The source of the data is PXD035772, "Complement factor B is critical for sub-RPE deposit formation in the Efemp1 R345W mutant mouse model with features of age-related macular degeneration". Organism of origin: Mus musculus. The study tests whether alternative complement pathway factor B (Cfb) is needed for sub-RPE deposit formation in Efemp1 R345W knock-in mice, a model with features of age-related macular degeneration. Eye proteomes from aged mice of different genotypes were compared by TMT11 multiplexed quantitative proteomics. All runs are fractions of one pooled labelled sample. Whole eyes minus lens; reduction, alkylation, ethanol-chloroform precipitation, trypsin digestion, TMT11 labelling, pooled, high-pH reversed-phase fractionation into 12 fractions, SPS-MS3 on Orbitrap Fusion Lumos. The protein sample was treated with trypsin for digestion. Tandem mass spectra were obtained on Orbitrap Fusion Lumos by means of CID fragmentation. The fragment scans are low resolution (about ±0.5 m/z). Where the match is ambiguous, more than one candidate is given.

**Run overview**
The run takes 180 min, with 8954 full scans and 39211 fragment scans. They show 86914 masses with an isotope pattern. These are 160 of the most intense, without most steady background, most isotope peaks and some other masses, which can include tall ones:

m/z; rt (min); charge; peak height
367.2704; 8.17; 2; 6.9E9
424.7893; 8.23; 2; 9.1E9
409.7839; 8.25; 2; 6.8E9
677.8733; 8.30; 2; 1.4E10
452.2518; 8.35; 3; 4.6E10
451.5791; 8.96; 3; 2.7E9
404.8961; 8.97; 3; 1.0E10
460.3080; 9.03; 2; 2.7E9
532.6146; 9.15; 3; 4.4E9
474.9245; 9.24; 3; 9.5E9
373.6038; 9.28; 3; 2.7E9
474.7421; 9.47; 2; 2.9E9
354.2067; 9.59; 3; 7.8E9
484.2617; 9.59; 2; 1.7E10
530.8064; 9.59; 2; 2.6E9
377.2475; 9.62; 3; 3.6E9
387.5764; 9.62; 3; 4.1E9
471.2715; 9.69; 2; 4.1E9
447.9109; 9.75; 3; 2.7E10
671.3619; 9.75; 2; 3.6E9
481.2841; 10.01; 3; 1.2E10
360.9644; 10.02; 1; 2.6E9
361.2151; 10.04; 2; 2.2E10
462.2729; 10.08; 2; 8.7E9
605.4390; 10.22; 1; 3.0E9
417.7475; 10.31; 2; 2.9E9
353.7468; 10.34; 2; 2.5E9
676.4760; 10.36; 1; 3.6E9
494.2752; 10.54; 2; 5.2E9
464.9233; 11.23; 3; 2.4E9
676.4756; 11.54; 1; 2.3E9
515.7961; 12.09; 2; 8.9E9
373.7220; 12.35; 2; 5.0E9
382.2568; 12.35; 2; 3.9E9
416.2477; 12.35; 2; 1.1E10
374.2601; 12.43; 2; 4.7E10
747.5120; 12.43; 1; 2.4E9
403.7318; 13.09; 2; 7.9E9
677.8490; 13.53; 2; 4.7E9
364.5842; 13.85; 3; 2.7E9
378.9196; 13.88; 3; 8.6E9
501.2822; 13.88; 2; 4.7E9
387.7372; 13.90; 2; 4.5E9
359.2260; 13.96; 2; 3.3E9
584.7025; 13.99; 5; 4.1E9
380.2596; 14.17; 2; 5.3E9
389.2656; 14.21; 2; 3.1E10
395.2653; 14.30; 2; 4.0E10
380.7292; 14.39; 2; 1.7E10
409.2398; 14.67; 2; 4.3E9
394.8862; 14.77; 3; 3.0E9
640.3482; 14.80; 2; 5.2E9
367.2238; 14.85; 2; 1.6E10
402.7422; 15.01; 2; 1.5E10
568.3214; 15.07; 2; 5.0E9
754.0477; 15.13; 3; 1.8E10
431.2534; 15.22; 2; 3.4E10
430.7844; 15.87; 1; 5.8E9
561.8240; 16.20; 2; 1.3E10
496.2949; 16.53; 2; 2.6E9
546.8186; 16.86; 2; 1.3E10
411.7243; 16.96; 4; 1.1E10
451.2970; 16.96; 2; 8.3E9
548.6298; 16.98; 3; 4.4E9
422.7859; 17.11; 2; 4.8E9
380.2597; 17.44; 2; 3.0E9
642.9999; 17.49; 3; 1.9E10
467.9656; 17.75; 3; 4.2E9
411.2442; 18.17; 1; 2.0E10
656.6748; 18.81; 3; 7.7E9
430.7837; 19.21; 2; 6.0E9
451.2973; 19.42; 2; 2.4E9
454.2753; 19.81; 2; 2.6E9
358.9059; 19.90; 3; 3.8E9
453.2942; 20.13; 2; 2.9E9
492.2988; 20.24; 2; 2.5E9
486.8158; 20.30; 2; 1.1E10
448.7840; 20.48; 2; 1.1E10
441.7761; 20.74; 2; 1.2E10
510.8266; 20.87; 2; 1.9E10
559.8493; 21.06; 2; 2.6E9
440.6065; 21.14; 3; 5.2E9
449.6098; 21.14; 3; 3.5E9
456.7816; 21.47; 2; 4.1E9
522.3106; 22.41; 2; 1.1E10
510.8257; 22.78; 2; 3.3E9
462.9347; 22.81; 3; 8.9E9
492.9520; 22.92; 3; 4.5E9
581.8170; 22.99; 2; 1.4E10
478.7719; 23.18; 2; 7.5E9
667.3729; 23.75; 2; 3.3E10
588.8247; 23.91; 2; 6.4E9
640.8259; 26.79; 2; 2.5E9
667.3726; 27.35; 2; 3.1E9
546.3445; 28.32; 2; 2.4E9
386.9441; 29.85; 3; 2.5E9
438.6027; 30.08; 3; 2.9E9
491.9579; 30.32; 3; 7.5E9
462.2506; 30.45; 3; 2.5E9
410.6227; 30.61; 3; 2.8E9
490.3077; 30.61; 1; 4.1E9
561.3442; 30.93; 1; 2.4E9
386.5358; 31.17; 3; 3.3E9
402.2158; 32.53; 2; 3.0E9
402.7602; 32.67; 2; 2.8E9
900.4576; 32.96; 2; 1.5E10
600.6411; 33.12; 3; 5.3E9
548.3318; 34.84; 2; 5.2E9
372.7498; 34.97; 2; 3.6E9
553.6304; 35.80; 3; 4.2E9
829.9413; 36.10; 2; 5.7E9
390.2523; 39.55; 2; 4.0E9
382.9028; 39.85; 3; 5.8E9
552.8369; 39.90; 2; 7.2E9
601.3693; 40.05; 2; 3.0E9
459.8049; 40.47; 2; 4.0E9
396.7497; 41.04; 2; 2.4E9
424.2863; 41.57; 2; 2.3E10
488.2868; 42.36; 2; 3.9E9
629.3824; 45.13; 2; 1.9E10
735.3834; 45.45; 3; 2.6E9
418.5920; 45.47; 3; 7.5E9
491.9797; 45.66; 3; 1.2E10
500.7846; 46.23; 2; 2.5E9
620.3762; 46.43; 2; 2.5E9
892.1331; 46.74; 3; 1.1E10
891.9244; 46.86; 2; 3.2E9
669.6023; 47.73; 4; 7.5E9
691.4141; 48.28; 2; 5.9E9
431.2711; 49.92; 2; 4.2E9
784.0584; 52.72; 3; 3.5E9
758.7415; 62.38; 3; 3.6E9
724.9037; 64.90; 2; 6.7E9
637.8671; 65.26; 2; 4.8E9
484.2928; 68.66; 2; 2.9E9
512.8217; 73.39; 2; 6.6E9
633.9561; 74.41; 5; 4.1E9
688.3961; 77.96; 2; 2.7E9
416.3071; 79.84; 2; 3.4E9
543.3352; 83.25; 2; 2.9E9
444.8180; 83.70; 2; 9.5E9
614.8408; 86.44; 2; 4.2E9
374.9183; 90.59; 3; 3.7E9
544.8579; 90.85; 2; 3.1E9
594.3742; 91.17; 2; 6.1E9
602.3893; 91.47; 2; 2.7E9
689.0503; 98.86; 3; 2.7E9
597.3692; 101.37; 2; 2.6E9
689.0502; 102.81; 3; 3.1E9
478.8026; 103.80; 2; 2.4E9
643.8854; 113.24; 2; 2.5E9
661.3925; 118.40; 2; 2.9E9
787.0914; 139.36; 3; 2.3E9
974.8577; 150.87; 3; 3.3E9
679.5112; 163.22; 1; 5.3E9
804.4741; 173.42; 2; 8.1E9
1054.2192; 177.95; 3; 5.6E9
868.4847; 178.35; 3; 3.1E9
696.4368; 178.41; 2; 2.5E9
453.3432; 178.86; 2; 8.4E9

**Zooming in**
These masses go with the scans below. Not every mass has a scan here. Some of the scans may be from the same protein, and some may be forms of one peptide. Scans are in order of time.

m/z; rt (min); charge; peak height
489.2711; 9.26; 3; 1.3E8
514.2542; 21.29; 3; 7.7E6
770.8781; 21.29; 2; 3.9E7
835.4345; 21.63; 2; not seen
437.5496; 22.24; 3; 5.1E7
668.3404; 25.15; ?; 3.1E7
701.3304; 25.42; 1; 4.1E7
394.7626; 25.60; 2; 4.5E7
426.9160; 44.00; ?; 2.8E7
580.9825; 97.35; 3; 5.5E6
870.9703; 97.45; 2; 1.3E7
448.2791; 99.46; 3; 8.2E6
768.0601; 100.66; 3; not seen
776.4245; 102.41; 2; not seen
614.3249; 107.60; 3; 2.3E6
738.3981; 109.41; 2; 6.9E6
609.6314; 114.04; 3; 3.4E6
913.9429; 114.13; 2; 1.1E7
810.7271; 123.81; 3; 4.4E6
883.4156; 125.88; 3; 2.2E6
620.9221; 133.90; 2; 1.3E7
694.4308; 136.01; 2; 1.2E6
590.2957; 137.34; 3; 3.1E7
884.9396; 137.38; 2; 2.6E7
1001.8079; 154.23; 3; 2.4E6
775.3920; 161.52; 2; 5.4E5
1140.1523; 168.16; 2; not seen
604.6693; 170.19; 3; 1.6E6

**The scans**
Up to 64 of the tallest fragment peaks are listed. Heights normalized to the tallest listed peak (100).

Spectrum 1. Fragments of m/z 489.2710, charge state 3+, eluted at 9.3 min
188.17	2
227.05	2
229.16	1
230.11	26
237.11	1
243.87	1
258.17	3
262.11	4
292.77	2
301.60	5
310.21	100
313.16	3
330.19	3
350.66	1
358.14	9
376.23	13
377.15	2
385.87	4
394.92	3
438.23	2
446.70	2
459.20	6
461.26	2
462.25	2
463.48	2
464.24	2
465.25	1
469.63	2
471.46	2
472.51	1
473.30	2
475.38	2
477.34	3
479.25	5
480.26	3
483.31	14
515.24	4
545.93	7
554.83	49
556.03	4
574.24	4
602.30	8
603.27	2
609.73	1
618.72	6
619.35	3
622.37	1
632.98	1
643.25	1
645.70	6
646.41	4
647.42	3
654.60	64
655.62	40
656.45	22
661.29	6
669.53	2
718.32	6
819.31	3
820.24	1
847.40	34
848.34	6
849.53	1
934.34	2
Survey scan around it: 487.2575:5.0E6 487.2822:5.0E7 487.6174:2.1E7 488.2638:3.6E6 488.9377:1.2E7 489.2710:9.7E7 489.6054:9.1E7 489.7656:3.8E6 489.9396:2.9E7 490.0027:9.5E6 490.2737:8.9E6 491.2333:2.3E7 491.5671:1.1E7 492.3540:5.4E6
Ion assignments: y1 +K[TMT6plex] 376.23; y3 +SR 619.35; y3 2+ 310.21; y6 2+ +SGE 446.70; y8 2+ +ES 554.83; b1 +[TMT6plex]-Q 358.14; b3 +ES 574.24; b4 +S 661.29; b5 +G 718.32; b6 +E 847.40; y3-NH3 602.30; a1 330.19; parent-H2O 3+ 483.31; y1 M+1 377.15; y3-NH3 M+1 603.27; b6 M+1 848.34
Match: [TMT6plex]-QESSGESRK[TMT6plex]
Reliability: likely
From: Eukaryotic translation initiation factor 3 subunit C (Eif3c, Q8R1B4), if the peptide is right

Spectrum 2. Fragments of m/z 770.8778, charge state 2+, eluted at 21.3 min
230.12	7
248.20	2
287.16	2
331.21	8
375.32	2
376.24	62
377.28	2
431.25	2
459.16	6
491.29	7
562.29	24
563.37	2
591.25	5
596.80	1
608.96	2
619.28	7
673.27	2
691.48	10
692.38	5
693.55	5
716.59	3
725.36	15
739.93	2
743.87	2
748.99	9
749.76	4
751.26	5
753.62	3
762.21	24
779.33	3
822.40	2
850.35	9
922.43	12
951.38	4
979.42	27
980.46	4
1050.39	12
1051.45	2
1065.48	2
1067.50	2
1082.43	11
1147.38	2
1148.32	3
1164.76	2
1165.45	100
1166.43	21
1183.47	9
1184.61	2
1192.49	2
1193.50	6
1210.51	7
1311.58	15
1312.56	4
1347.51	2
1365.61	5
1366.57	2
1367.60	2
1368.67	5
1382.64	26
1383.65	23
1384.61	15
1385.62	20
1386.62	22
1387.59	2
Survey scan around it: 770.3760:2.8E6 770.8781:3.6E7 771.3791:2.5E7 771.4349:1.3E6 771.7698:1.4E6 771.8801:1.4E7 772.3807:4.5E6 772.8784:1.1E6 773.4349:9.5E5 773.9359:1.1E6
Ion assignments: y1 +K[TMT6plex] 376.24; y2 +D 491.29; y3 +A 562.29; y4 +E 691.48; y6 +C[Carbamidomethyl]A 922.43; y7 +C[Carbamidomethyl] 1082.43; y8 +Q 1210.51; b1 +[TMT6plex]-T 331.21; b2 +Q 459.16; b3 +C[Carbamidomethyl] 619.28; b4 +C[Carbamidomethyl] 779.33; b5 +A 850.35; b6 +E 979.42; b7 +A 1050.39; b8 +D 1165.45; y4-H2O 673.27; y8-H2O 1192.49; y8-NH3 1193.50; b8-H2O 1147.38; a2 431.25; a3 591.25; a4 751.26; a5 822.40; a6 951.38; y1 M+1 377.28; y3 M+1 563.37; y4 M+1 692.38; b6 M+1 980.46; b7 M+1 1051.45; b8 M+1 1166.43
Match: [TMT6plex]-TQC[Carbamidomethyl]C[Carbamidomethyl]AEADK[TMT6plex]
Reliability: confident
From: Albumin (Alb, P07724)

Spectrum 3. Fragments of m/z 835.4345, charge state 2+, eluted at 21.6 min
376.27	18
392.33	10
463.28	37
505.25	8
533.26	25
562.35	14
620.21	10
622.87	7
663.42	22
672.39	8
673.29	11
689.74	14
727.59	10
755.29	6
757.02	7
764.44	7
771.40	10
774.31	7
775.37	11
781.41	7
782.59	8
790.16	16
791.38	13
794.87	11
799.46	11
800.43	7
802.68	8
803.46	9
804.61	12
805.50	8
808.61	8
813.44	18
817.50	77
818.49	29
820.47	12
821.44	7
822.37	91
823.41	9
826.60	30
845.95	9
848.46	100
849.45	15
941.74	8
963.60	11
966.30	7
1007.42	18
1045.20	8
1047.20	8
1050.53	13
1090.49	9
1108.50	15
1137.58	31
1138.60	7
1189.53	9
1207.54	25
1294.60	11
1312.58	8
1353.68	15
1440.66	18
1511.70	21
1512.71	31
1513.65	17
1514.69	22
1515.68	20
Ion assignments: y2 +SK[TMT6plex] 463.28; y3 +V 562.35; y4 +T 663.42; y6 +GQ 848.46; y7 +D 963.60; y8 +S 1050.53; y9 +S 1137.58; y11 +SE 1353.68; b3 +[TMT6plex]-SSE 533.26; b4 +S 620.21; b6 +SD 822.37; b8 +GQ 1007.42; b9 +T 1108.50; b10 +V 1207.54; b11 +S 1294.60; y5-NH3 774.31; b9-H2O 1090.49; b10-H2O 1189.53; a3 505.25; y1 or a2 376.27; parent-H2O 2+ 826.60; b6 M+1 823.41; y6 M+1 849.45; y9 M+1 1138.60
Match: [TMT6plex]-SSESSDGQTVSK[TMT6plex]
Reliability: confident
From: Zinc finger protein 280C (Znf280c, Q6P3Y5)

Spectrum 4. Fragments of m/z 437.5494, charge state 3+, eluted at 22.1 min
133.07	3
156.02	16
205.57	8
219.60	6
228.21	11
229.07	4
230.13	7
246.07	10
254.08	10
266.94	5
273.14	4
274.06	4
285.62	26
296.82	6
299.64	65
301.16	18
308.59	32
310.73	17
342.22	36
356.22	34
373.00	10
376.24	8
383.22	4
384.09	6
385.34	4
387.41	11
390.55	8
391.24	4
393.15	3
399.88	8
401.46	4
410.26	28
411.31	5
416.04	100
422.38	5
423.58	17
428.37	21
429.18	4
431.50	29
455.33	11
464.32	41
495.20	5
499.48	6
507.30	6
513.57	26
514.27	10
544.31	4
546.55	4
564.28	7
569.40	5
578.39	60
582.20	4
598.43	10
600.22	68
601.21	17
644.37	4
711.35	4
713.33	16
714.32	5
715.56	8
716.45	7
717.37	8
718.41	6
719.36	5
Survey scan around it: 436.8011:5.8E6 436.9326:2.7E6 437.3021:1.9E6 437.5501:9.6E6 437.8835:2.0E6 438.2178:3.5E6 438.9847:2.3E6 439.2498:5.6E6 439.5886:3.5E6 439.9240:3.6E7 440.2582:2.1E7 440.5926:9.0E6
Ion assignments: y1 +H 156.02; y3 +VE 384.09; y5 +SE 600.22; y6 +L 713.33; b1 +[TMT6plex]-A 301.16; b2 2+ +H 219.60; b3 2+ +C[Carbamidomethyl] 299.64; b4 +L 711.35; b4 2+ 356.22; b5 2+ +S 399.88; b6 2+ +E 464.32; b8 2+ +VE 578.39; y4-H2O 495.20; y5-H2O 582.20; y7-H2O 2+ 428.37; b6-H2O 2+ 455.33; a1 273.14; a2 410.26; parent-H2O 3+ 431.50; y5 M+1 601.21; y6 M+1 714.32
Match: [TMT6plex]-AHC[Carbamidomethyl]LSEVEH
Reliability: confident
From: Albumin (Alb, P07724)

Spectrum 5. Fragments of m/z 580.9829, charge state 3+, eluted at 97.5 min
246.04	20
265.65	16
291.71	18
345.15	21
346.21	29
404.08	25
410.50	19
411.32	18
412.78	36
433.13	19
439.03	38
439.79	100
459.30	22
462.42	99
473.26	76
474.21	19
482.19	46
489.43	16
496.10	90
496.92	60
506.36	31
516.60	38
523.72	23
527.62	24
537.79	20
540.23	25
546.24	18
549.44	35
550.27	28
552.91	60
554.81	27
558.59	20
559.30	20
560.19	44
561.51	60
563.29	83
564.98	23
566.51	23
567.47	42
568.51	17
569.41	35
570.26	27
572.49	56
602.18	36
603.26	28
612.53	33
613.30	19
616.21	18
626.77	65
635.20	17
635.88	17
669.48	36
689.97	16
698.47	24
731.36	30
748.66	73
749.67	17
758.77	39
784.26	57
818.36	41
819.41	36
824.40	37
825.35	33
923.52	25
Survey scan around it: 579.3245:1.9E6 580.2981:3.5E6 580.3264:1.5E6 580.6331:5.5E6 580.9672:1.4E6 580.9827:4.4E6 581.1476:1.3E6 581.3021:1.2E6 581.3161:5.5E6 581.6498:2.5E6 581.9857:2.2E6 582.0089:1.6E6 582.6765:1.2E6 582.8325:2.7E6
Ion assignments: y2 +AR 246.04; y3 +V 345.15; y4 +Q 473.26; y5 +E 602.18; y6 +E 731.36; y7 +S 818.36; y8 2+ +V 459.30; y9 2+ +E 523.72; b6 824.40; b7 +V 923.52; b7 2+ 462.42; b12 2+ 748.66; b13 2+ +A 784.26; b11-H2O 2+ 689.97; y4 M+1 474.21
Match: [TMT6plex]-ASPPLEVSEEQVAR
Reliability: probable
From: Ubiquitin-associated domain-containing protein 2 (Ubac2, Q8R1K1)

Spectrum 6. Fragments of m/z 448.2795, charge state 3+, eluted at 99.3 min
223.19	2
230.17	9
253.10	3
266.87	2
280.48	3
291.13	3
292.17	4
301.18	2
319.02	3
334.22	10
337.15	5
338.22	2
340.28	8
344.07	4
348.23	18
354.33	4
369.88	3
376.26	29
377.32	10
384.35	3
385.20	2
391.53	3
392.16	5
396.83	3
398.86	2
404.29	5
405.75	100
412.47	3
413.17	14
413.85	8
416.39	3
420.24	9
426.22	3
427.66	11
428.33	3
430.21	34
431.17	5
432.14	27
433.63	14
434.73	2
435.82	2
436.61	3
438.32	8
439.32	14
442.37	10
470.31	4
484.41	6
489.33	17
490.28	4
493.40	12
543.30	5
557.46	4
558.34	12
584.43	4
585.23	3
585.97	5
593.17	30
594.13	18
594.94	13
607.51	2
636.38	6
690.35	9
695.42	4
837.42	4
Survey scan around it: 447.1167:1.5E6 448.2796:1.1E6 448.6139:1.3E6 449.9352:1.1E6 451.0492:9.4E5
Ion assignments: y1 +K[TMT6plex] 376.26; y2 +I 489.33; y3 +F 636.38; y5 2+ +SF 435.82; b5 2+ 427.66; parent-H2O 3+ 442.37; y1 M+1 377.32; y2 M+1 490.28
Match: [TMT6plex]-RSSFFIK[TMT6plex]
Reliability: confident
From: Protein 4.1 (Epb41, P48193)

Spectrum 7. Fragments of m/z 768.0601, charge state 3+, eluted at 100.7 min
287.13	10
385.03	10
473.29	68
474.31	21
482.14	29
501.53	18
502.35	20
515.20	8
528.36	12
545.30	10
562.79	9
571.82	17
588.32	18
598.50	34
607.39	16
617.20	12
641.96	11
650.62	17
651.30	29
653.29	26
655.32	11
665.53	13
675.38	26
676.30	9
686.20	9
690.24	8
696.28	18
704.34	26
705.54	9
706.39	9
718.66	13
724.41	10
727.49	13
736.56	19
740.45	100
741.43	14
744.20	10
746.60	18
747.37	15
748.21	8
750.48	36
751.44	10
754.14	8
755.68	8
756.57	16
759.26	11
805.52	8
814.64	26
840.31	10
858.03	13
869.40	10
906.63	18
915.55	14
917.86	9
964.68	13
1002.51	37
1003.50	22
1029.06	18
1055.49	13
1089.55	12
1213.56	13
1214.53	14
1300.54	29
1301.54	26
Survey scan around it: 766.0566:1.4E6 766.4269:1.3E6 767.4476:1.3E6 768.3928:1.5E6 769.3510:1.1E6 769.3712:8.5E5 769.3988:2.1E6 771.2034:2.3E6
Ion assignments: y2 +PK[TMT6plex] 473.29; y3 +D 588.32; y4 +S 675.38; y7 +PMV 1002.51; y8 +S 1089.55; y8 2+ 545.30; b3 +[TMT6plex]-VAD 515.20; b5 +PQ 740.45; b6 +E 869.40; b8 +GE 1055.49; b10 +SA 1213.56; b10 2+ 607.39; b11 +S 1300.54; b11 2+ 651.30; b14 2+ +PMV 814.64; b15 2+ +S 858.03; b16 2+ +D 915.55; b9-H2O 2+ 562.79; b10-H2O 2+ 598.50; b11-H2O 2+ 641.96; b14-H2O 2+ 805.52; b9 2+ or y9-H2O 2+ 571.82; y2 M+1 474.31; y4 M+1 676.30; b5 M+1 741.43; y7 M+1 1003.50; b11 M+1 1301.54
Match: [TMT6plex]-VADPQEGESASPMVSDPK[TMT6plex]
Reliability: confident
From: Tetratricopeptide repeat protein 1 (Ttc1, Q91Z38)

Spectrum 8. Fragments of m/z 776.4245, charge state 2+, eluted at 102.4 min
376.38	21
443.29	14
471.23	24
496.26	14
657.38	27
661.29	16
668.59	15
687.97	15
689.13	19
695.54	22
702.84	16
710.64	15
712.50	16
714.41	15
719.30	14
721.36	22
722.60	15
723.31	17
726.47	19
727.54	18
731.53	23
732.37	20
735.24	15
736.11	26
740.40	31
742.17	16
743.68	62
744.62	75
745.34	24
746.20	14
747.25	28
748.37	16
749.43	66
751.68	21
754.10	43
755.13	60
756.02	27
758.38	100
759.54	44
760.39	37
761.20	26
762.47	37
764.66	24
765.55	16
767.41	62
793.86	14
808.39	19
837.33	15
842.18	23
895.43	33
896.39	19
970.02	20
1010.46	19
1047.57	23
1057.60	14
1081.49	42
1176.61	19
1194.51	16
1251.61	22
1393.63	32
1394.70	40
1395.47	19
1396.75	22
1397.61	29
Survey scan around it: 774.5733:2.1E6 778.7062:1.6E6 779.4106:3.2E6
Ion assignments: y1 +K[TMT6plex] 376.38; y4 +SEE 721.36; y5 +S 808.39; y6 +S 895.43; y7 +W 1081.49; y8 +L 1194.51; y9 +G 1251.61; b3 +[TMT6plex]-AGL 471.23; b4 +W 657.38; b8 1047.57; b5-H2O 726.47; a3 443.29; b9 or y8-H2O 1176.61; parent-H2O 2+ 767.41; y6 M+1 896.39
Match: [TMT6plex]-AGLWSSSEEK[TMT6plex]
Reliability: confident
From: Protein kinase C binding protein 1 (Zmynd8, Q80Y82)

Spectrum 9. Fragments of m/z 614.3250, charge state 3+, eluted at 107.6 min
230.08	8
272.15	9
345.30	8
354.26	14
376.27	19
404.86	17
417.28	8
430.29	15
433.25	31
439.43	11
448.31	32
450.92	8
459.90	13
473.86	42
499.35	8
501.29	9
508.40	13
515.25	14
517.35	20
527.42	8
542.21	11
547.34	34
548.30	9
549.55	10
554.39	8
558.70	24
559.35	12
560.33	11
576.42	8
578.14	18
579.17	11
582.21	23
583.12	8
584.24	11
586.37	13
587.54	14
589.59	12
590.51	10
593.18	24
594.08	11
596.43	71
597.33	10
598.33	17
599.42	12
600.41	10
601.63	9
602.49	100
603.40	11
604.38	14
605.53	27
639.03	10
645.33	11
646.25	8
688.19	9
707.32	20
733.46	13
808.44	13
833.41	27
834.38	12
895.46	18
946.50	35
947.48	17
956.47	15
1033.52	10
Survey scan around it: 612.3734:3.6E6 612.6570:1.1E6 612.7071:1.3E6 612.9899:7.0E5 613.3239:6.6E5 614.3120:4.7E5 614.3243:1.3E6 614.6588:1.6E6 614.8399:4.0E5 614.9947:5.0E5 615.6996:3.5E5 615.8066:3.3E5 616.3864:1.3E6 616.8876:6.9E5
Ion assignments: y1 +K[TMT6plex] 376.27; y2 +G 433.25; y3 +N 547.34; y4 +C[Carbamidomethyl] 707.32; y4 2+ 354.26; y5 +T 808.44; y5 2+ 404.86; y6 +S 895.46; y6 2+ 448.31; b4 604.38; b7 +GDG 833.41; b7 2+ 417.28; b8 +I 946.50; b8 2+ 473.86; b9 +S 1033.52; b9 2+ 517.35; b4-H2O 586.37; b9-H2O 2+ 508.40; a4 576.42; b13 2+ or y12-H2O 2+ 733.46; y3 M+1 548.30; b7 M+1 834.38; b8 M+1 947.48
Match: [TMT6plex]-AGFVGDGISTC[Carbamidomethyl]NGK[TMT6plex]
Reliability: confident
From: Stabilin-1 (Stab1, Q8R4Y4)

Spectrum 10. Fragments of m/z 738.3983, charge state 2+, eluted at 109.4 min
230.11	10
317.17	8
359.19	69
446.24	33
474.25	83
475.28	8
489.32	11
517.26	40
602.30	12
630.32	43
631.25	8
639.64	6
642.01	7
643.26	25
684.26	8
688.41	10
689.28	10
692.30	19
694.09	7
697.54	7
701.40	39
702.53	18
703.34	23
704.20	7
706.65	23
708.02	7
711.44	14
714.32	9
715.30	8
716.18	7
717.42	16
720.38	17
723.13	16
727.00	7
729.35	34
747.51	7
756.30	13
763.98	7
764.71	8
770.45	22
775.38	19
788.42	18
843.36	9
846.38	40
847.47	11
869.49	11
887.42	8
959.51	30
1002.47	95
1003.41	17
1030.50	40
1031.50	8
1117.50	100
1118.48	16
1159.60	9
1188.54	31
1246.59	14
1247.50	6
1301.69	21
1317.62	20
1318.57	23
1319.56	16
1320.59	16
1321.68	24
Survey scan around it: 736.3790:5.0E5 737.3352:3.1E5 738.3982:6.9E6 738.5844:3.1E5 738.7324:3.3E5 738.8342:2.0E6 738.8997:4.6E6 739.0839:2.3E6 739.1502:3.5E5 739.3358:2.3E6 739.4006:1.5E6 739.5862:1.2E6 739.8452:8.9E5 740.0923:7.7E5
Ion assignments: y3 +AIR 359.19; y4 +D 474.25; y6 +VD 688.41; y7 +S 775.38; y8 +A 846.38; y9 +I 959.51; y10 +A 1030.50; y11 +E 1159.60; b1 +[TMT6plex]-S 317.17; b2 +E 446.24; b3 +A 517.26; b4 +I 630.32; b5 +A 701.40; b6 +S 788.42; b7 +V 887.42; b8 +D 1002.47; b9 +D 1117.50; b10 +A 1188.54; b11 +I 1301.69; b6-H2O 770.45; b7-H2O 869.49; a3 489.32; a4 602.30; parent-H2O 2+ 729.35; y4 M+1 475.28; b4 M+1 631.25; b5 M+1 702.53; y8 M+1 847.47; b8 M+1 1003.41; y10 M+1 1031.50; b9 M+1 1118.48
Match: [TMT6plex]-SEAIASVDDAIR
Reliability: confident
From: Epidermal growth factor receptor kinase substrate 8-like protein 2 (Eps8l2, Q99K30)

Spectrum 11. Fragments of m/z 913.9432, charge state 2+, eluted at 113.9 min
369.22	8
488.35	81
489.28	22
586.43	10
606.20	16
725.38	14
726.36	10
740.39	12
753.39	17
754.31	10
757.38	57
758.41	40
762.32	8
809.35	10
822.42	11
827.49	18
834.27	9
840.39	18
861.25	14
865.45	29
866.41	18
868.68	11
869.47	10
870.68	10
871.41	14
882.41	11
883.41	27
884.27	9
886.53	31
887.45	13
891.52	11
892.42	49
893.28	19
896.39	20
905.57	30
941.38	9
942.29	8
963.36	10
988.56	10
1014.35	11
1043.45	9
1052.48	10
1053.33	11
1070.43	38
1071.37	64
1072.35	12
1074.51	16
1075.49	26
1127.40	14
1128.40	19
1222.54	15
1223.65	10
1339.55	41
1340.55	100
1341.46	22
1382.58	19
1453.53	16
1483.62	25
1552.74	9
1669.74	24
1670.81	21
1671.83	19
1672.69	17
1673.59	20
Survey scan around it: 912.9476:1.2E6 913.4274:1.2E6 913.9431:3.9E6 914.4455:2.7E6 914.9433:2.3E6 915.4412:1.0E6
Ion assignments: y4 488.35; y7 +GPN[Deamidated] 757.38; y8 +E 886.53; y10 +ST 1074.51; b3 +[TMT6plex]-DTC[Carbamidomethyl] 606.20; b4 +F 753.39; b5 +S 840.39; b6 +T 941.38; b7 +E 1070.43; b8 +G 1127.40; b10 +PN[Deamidated] 1339.55; y7-NH3 740.39; b5-H2O 822.42; b7-H2O 1052.48; a4 725.38; y4 M+1 489.28; b4 M+1 754.31; y8 M+1 887.45
Match: [TMT6plex]-DTC[Carbamidomethyl]FSTEGPN[Deamidated]LVTR
Reliability: confident
From: Albumin (Alb, P07724)

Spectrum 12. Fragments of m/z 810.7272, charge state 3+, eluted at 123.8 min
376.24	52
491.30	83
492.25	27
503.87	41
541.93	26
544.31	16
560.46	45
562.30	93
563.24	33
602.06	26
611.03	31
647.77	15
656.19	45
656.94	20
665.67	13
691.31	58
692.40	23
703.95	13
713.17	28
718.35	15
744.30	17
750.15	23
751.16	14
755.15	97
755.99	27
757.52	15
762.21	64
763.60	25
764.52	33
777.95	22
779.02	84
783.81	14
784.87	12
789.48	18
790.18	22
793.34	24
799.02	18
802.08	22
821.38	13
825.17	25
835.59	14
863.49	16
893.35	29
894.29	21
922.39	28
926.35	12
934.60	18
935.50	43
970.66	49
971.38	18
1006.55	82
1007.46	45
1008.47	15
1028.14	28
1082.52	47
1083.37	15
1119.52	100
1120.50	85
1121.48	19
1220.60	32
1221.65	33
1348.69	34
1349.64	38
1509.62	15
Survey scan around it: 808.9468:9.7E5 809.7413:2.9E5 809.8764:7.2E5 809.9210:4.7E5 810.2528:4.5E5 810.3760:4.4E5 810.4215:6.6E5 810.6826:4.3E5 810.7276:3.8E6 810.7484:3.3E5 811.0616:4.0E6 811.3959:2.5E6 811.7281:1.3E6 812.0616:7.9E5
Relative to scan 2, the neutral mass is about 889.42 Da heavier. Shared peaks include scan 2's y1, y2, y3, y4, y6 and y7. Moved by the same mass: that scan's b1 to 1220.60 (b8 here), b2 to 1348.69 (b9 here).
Ion assignments: y1 +K[TMT6plex] 376.24; y2 +D 491.30; y3 +A 562.30; y4 +E 691.31; y5 +A 762.21; y6 +C[Carbamidomethyl] 922.39; y7 +C[Carbamidomethyl] 1082.52; y7 2+ 541.93; y9 2+ +TQ 656.19; y10 2+ +L 713.17; b5 893.35; b6 +I 1006.55; b7 +L 1119.52; b8 +T 1220.60; b8 2+ 611.03; b9 +Q 1348.69; b10 2+ +C[Carbamidomethyl] 755.15; b14 2+ 970.66; y3-H2O 544.31; y5-H2O 744.30; y10-H2O 2+ 703.95; b15 2+ or y15-NH3 2+ 1028.14; y2 M+1 492.25; y3 M+1 563.24; y4 M+1 692.40; b5 M+1 894.29; b6 M+1 1007.46; y7 M+1 1083.37; b7 M+1 1120.50
Match: [TMT6plex]-EQYNEILTQC[Carbamidomethyl]C[Carbamidomethyl]AEADK[TMT6plex]
Reliability: confident
From: Albumin (Alb, P07724)

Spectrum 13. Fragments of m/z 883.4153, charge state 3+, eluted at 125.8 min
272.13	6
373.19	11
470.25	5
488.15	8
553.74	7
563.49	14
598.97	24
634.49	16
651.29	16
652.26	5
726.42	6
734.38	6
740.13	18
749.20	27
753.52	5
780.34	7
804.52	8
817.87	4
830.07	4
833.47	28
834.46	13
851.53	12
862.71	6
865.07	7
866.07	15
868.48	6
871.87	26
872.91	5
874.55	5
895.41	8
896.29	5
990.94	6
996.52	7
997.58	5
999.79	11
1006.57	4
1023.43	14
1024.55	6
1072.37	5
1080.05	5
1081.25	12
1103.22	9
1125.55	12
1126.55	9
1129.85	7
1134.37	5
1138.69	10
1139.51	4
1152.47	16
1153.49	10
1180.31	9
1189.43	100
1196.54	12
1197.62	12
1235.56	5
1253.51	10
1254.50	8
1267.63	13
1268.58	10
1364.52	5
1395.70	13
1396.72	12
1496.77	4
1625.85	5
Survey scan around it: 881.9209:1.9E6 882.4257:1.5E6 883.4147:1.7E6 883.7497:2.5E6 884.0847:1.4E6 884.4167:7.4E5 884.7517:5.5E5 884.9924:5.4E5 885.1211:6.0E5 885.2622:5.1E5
Ion assignments: y2 +PR 272.13; y3 +T 373.19; y4 +D 488.15; y5 +Y 651.29; y6 +E 780.34; y7 +D 895.41; y8 +Q 1023.43; y9 +E 1152.47; y10 +T 1253.51; b5 734.38; b6 +V 833.47; b7 +Y 996.52; b8 +E 1125.55; b8 2+ 563.49; b9 +A 1196.54; b9 2+ 598.97; b10 +A 1267.63; b10 2+ 634.49; b11 +Q 1395.70; b12 +T 1496.77; b12 2+ 749.20; b13 +E 1625.85; b16 2+ +QDE 999.79; b17 2+ +Y 1081.25; b18 2+ +D 1138.69; b19 2+ +T 1189.43; y4-H2O 470.25; y9-H2O 1134.37; y10-H2O 1235.56; y11-NH3 1364.52; y14-H2O 2+ 817.87; b12-H2O 2+ 740.13; b13-H2O 2+ 804.52; b14-H2O 2+ 868.48; b19-H2O 2+ 1180.31; y5 M+1 652.26; b6 M+1 834.46; y7 M+1 896.29; b7 M+1 997.58; y8 M+1 1024.55; b8 M+1 1126.55; y9 M+1 1153.49; y10 M+1 1254.50; b10 M+1 1268.58; b11 M+1 1396.72
Match: [TMT6plex]-VGQGYVYEAAQTEQDEYDTPR
Reliability: confident
From: Breast cancer anti-estrogen resistance protein 1 (Bcar1, Q61140)

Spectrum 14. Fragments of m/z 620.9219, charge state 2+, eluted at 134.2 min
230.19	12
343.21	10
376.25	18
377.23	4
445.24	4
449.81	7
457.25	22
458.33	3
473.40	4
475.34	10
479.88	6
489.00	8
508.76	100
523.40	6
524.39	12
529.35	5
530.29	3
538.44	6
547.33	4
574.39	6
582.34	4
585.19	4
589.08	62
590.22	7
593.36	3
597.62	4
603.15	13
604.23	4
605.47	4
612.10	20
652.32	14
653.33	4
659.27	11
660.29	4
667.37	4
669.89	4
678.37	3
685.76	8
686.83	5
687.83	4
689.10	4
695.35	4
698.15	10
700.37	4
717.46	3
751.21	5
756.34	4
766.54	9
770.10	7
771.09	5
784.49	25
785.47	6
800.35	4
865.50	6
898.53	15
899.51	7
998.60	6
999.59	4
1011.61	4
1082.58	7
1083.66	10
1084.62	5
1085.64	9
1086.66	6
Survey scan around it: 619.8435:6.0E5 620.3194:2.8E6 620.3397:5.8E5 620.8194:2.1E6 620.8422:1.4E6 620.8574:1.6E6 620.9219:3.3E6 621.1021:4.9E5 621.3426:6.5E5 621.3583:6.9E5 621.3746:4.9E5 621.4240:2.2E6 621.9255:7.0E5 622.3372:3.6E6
Ion assignments: y1 +K[TMT6plex] 376.25; y2 +V 475.34; y3 +V 574.39; y5 +PI 784.49; y6 +N 898.53; y6 2+ 449.81; b1 +[TMT6plex]-L 343.21; b2 +N 457.25; b4 +PI 667.37; b5 +V 766.54; b6 +V 865.50; parent-H2O 2+ 612.10; y1 M+1 377.23; y5 M+1 785.47; y6 M+1 899.51
Match: [TMT6plex]-LNPIVVK[TMT6plex]
Reliability: probable
From: Symplekin (Sympk, Q80X82)

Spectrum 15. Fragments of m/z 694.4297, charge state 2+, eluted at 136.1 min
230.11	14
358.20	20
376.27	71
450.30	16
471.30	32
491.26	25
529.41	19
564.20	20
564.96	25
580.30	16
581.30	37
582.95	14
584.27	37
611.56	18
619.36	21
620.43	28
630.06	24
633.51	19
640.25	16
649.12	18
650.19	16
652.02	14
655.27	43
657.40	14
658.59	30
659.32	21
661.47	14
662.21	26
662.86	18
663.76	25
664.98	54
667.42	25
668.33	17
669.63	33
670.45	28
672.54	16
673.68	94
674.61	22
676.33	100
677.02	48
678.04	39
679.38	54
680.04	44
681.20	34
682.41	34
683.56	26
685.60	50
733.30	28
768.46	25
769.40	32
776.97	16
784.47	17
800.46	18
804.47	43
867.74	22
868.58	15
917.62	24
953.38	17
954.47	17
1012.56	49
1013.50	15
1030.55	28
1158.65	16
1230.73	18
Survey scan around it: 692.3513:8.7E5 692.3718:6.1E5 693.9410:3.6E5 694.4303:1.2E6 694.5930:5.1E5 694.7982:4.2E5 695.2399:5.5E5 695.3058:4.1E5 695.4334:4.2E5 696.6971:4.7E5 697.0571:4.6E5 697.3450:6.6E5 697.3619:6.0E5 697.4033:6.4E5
Ion assignments: y1 +K[TMT6plex] 376.27; y2 +D 491.26; y4 +EI 733.30; y5 +A 804.47; y6 +I 917.62; y7 +L 1030.55; b1 +[TMT6plex]-Q 358.20; b2 +L 471.30; b3 +I 584.27; b4 +A 655.27; b5 +E 784.47; b7 +ID 1012.56; parent-H2O 2+ 685.60; b7 M+1 1013.50
Match: [TMT6plex]-QLIAEIDK[TMT6plex]
Reliability: confident
From: Centrin-4 (Cetn4, Q8K4K1)

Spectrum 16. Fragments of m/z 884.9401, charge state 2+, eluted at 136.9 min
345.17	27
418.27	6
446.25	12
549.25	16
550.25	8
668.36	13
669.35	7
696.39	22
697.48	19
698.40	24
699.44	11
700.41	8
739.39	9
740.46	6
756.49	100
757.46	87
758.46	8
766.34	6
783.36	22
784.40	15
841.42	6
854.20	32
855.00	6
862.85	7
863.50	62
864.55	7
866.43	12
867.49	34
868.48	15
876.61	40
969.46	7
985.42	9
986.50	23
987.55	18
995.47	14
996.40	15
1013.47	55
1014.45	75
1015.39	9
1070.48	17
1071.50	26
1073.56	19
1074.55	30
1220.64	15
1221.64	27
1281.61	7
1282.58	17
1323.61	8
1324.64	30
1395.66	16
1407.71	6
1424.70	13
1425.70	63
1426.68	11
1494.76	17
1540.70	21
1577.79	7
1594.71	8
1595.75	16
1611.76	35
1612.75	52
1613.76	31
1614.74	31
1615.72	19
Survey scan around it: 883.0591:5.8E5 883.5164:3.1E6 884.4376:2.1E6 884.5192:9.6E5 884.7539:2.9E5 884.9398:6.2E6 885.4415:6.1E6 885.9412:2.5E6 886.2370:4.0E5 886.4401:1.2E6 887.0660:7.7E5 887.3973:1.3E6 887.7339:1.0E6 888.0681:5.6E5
Ion assignments: y6 699.44; y7 +G 756.49; y9 +TE 986.50; y10 +S 1073.56; y11 +F 1220.64; y12 +C 1323.61; y13 +T 1424.70; b1 +[TMT6plex]-D 345.17; b2 +T 446.25; b3 +C 549.25; b4 +F 696.39; b5 +S 783.36; b7 +TE 1013.47; b8 +G 1070.48; b10 +PN 1281.61; b13 +LVT 1594.71; y7-NH3 739.39; y9-NH3 969.46; y13-NH3 1407.71; b5-NH3 766.34; b6-H2O 866.43; b7-H2O 995.47; b13-NH3 1577.79; a2 418.27; a4 668.36; a7 985.42; b3 M+1 550.25; y9 M+1 987.55
Match: [TMT6plex]-DTCFSTEGPNLVTR
Reliability: confident
From: Albumin (Alb, P07724)

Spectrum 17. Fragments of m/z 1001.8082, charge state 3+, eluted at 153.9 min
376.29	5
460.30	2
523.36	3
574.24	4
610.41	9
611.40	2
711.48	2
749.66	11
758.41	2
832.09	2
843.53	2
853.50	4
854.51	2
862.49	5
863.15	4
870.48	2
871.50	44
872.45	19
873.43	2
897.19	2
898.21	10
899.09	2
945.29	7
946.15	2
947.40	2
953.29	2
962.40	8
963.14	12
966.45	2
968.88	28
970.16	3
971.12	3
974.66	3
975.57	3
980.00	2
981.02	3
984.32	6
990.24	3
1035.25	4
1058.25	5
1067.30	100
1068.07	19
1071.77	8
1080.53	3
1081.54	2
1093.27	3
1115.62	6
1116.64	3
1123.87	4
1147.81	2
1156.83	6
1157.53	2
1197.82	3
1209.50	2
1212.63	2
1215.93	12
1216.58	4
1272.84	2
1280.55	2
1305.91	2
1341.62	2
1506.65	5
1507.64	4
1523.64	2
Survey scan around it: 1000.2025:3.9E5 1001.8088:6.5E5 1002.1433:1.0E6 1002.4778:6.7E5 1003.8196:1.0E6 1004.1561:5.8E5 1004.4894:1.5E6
Ion assignments: y1 +K[TMT6plex] 376.29; y2 +F 523.36; y3 +S 610.41; y4 +T 711.48; y7 +AM[Oxidation]C[Trioxidation] 1080.53; y8 +E 1209.50; y11 +PEA 1506.65; y12 2+ +R 832.09; y14 2+ +FE 970.16; y16 2+ +PP 1067.30; y17 2+ +L 1123.87; y19 2+ +PS 1215.93; b2 +[TMT6plex]-DD 460.30; b3 +N 574.24; b5 +PS 758.41; b6 +L 871.50; b9 +PPF 1212.63; b14 2+ 898.21; b17 2+ +EAM[Oxidation] 1071.77; b11 2+ or y17 3+ 749.66; y3 M+1 611.40; b6 M+1 872.45; y7 M+1 1081.54; y11 M+1 1507.64
Match: [TMT6plex]-DDNPSLPPFERPEAEAM[Oxidation]C[Trioxidation]TSFK[TMT6plex]
Reliability: probable
From: Albumin (Alb, P07724)

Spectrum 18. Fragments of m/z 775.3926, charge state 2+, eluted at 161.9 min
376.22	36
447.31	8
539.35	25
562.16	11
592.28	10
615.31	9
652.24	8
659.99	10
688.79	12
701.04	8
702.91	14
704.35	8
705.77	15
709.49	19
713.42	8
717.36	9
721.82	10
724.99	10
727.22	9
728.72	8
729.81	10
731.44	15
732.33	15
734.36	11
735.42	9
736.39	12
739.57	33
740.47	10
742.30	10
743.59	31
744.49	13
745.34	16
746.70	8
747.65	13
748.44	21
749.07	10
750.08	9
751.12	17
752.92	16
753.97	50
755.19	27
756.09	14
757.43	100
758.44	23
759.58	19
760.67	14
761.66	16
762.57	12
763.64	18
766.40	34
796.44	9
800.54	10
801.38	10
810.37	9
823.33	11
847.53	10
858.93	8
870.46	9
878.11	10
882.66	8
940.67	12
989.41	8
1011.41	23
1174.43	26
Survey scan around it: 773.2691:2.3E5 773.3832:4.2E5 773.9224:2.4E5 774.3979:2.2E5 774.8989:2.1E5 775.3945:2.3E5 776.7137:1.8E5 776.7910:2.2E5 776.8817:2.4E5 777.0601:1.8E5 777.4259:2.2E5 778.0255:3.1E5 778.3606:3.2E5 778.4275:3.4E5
Ion assignments: y1 +K[TMT6plex] 376.22; y2 +Y 539.35; y3 +L 652.24; y4 +G 709.49; y5 +S 796.44; y10 2+ 615.31; y11 2+ +F 688.79; b10 1011.41; b11 +Y 1174.43; b5-H2O 592.28; b8-H2O 823.33; parent-H2O 2+ 766.40
Match: [Acetyl]-MFTSTGSSGLYK[TMT6plex]
Reliability: confident
From: Ubiquitin-associated domain-containing protein 2 (Ubac2, Q8R1K1)

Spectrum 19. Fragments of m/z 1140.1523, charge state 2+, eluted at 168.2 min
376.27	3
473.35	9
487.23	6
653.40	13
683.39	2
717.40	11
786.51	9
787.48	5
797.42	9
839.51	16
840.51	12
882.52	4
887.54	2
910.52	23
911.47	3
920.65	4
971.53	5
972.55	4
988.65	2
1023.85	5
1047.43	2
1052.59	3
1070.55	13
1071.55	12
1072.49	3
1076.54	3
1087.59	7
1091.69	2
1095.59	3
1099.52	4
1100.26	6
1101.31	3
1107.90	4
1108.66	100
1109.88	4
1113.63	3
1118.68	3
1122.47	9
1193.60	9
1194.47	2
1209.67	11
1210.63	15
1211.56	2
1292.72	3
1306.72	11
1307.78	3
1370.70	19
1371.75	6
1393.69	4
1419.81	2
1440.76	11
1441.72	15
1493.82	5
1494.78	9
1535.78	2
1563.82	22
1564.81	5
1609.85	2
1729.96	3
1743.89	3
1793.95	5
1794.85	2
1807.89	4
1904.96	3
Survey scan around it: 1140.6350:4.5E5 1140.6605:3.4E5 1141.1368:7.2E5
Ion assignments: y1 +K[TMT6plex] 376.27; y6 839.51; y10 1209.67; y13 +GQV 1493.82; b5 786.51; b7 +GQ 971.53; b8 +V 1070.55; b12 1440.76; y9-NH3 1095.59; y12-NH3 1419.81; b4-H2O 653.40; b8-H2O 1052.59; b5 M+1 787.48
Match: [TMT6plex]-TLNIN[Deamidated]GQVPTGDGPPLVK[TMT6plex]
Reliability: likely
Not ruled out: [TMT6plex]-TLN[Deamidated]INGQVPTGDGPPLVK[TMT6plex] (unlikely)
The fragments leave the site open.
From: Protein 4.1 (Epb41, P48193), if the peptide is right

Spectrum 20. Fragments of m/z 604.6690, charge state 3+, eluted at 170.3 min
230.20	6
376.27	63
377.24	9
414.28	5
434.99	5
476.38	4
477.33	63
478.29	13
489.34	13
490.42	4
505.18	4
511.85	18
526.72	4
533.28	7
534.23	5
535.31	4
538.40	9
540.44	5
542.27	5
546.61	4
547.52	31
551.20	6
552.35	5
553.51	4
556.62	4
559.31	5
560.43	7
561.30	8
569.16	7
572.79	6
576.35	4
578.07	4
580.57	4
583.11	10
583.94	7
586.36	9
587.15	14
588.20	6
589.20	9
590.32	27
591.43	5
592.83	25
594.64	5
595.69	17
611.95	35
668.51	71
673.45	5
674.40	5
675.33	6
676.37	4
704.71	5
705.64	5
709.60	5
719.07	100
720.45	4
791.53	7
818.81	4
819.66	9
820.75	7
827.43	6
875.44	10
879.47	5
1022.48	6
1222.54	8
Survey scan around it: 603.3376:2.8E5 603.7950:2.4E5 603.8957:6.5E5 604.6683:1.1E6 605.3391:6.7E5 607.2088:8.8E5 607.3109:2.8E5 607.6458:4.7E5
Ion assignments: y1 +K[TMT6plex] 376.27; y2 +T 477.33; y3 +I 590.32; y7 2+ 526.72; b6 875.44; b7 +F 1022.48; b7 2+ 511.85; b8 2+ +A 547.52; b9 +E 1222.54; b9 2+ 611.95; b10 2+ +I 668.51; b11 2+ +T 719.07; b8-H2O 2+ 538.40; y1 M+1 377.24; y3 M+1 591.43
Match: [TMT6plex]-TFPNADFAEITK[TMT6plex]
Reliability: confident
From: Albumin (Alb, P07724)

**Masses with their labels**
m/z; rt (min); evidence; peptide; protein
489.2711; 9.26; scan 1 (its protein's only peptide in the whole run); [TMT6plex]-QESSGESRK[TMT6plex] (uncertain); Eif3c, if the peptide is right (rests on one peptide)
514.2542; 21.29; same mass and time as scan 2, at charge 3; [TMT6plex]-TQC[Carbamidomethyl]C[Carbamidomethyl]AEADK[TMT6plex]; Alb
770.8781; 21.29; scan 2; [TMT6plex]-TQC[Carbamidomethyl]C[Carbamidomethyl]AEADK[TMT6plex]; Alb
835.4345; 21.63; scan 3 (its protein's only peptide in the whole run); [TMT6plex]-SSESSDGQTVSK[TMT6plex]; Znf280c (rests on one peptide)
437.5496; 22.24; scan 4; [TMT6plex]-AHC[Carbamidomethyl]LSEVEH; Alb
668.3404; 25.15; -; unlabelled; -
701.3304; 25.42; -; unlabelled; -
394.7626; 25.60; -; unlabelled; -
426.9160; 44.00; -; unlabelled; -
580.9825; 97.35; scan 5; [TMT6plex]-ASPPLEVSEEQVAR; Ubac2
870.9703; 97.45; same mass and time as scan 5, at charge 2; [TMT6plex]-ASPPLEVSEEQVAR; Ubac2
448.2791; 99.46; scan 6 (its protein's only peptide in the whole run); [TMT6plex]-RSSFFIK[TMT6plex]; Epb41 (rests on one peptide)
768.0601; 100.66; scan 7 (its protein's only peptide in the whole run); [TMT6plex]-VADPQEGESASPMVSDPK[TMT6plex]; Ttc1 (rests on one peptide)
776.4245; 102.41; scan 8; [TMT6plex]-AGLWSSSEEK[TMT6plex]; Zmynd8
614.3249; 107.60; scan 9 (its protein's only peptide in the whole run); [TMT6plex]-AGFVGDGISTC[Carbamidomethyl]NGK[TMT6plex]; Stab1 (rests on one peptide)
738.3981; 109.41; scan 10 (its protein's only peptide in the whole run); [TMT6plex]-SEAIASVDDAIR; Eps8l2 (rests on one peptide)
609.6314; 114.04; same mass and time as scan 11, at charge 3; [TMT6plex]-DTC[Carbamidomethyl]FSTEGPN[Deamidated]LVTR; Alb
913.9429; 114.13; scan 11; [TMT6plex]-DTC[Carbamidomethyl]FSTEGPN[Deamidated]LVTR; Alb
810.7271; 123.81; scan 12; [TMT6plex]-EQYNEILTQC[Carbamidomethyl]C[Carbamidomethyl]AEADK[TMT6plex]; Alb
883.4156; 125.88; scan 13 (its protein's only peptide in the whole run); [TMT6plex]-VGQGYVYEAAQTEQDEYDTPR; Bcar1 (rests on one peptide)
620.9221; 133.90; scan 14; [TMT6plex]-LNPIVVK[TMT6plex]; Sympk
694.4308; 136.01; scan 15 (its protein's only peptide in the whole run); [TMT6plex]-QLIAEIDK[TMT6plex]; Cetn4 (rests on one peptide)
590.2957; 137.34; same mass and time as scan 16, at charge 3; [TMT6plex]-DTCFSTEGPNLVTR; Alb
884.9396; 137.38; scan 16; [TMT6plex]-DTCFSTEGPNLVTR; Alb
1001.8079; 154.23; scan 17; [TMT6plex]-DDNPSLPPFERPEAEAM[Oxidation]C[Trioxidation]TSFK[TMT6plex]; Alb
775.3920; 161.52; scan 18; [Acetyl]-MFTSTGSSGLYK[TMT6plex]; Ubac2
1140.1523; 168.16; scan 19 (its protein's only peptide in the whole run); [TMT6plex]-TLNIN[Deamidated]GQVPTGDGPPLVK[TMT6plex] (uncertain); Epb41, if the peptide is right (rests on one peptide)
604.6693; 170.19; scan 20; [TMT6plex]-TFPNADFAEITK[TMT6plex]; Alb

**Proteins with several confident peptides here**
- Scans 2, 4, 11, 12, 16, 17 and 20: 6 peptides of Albumin (Alb, P07724). These scans cover residues 131-152, 183-198, 246-257, 311-319 and 589-602 of its 608 residues.
- Scans 5 and 18: 2 peptides of Ubiquitin-associated domain-containing protein 2 (Ubac2, Q8R1K1). These scans cover residues 1-12 and 300-313 of its 345 residues.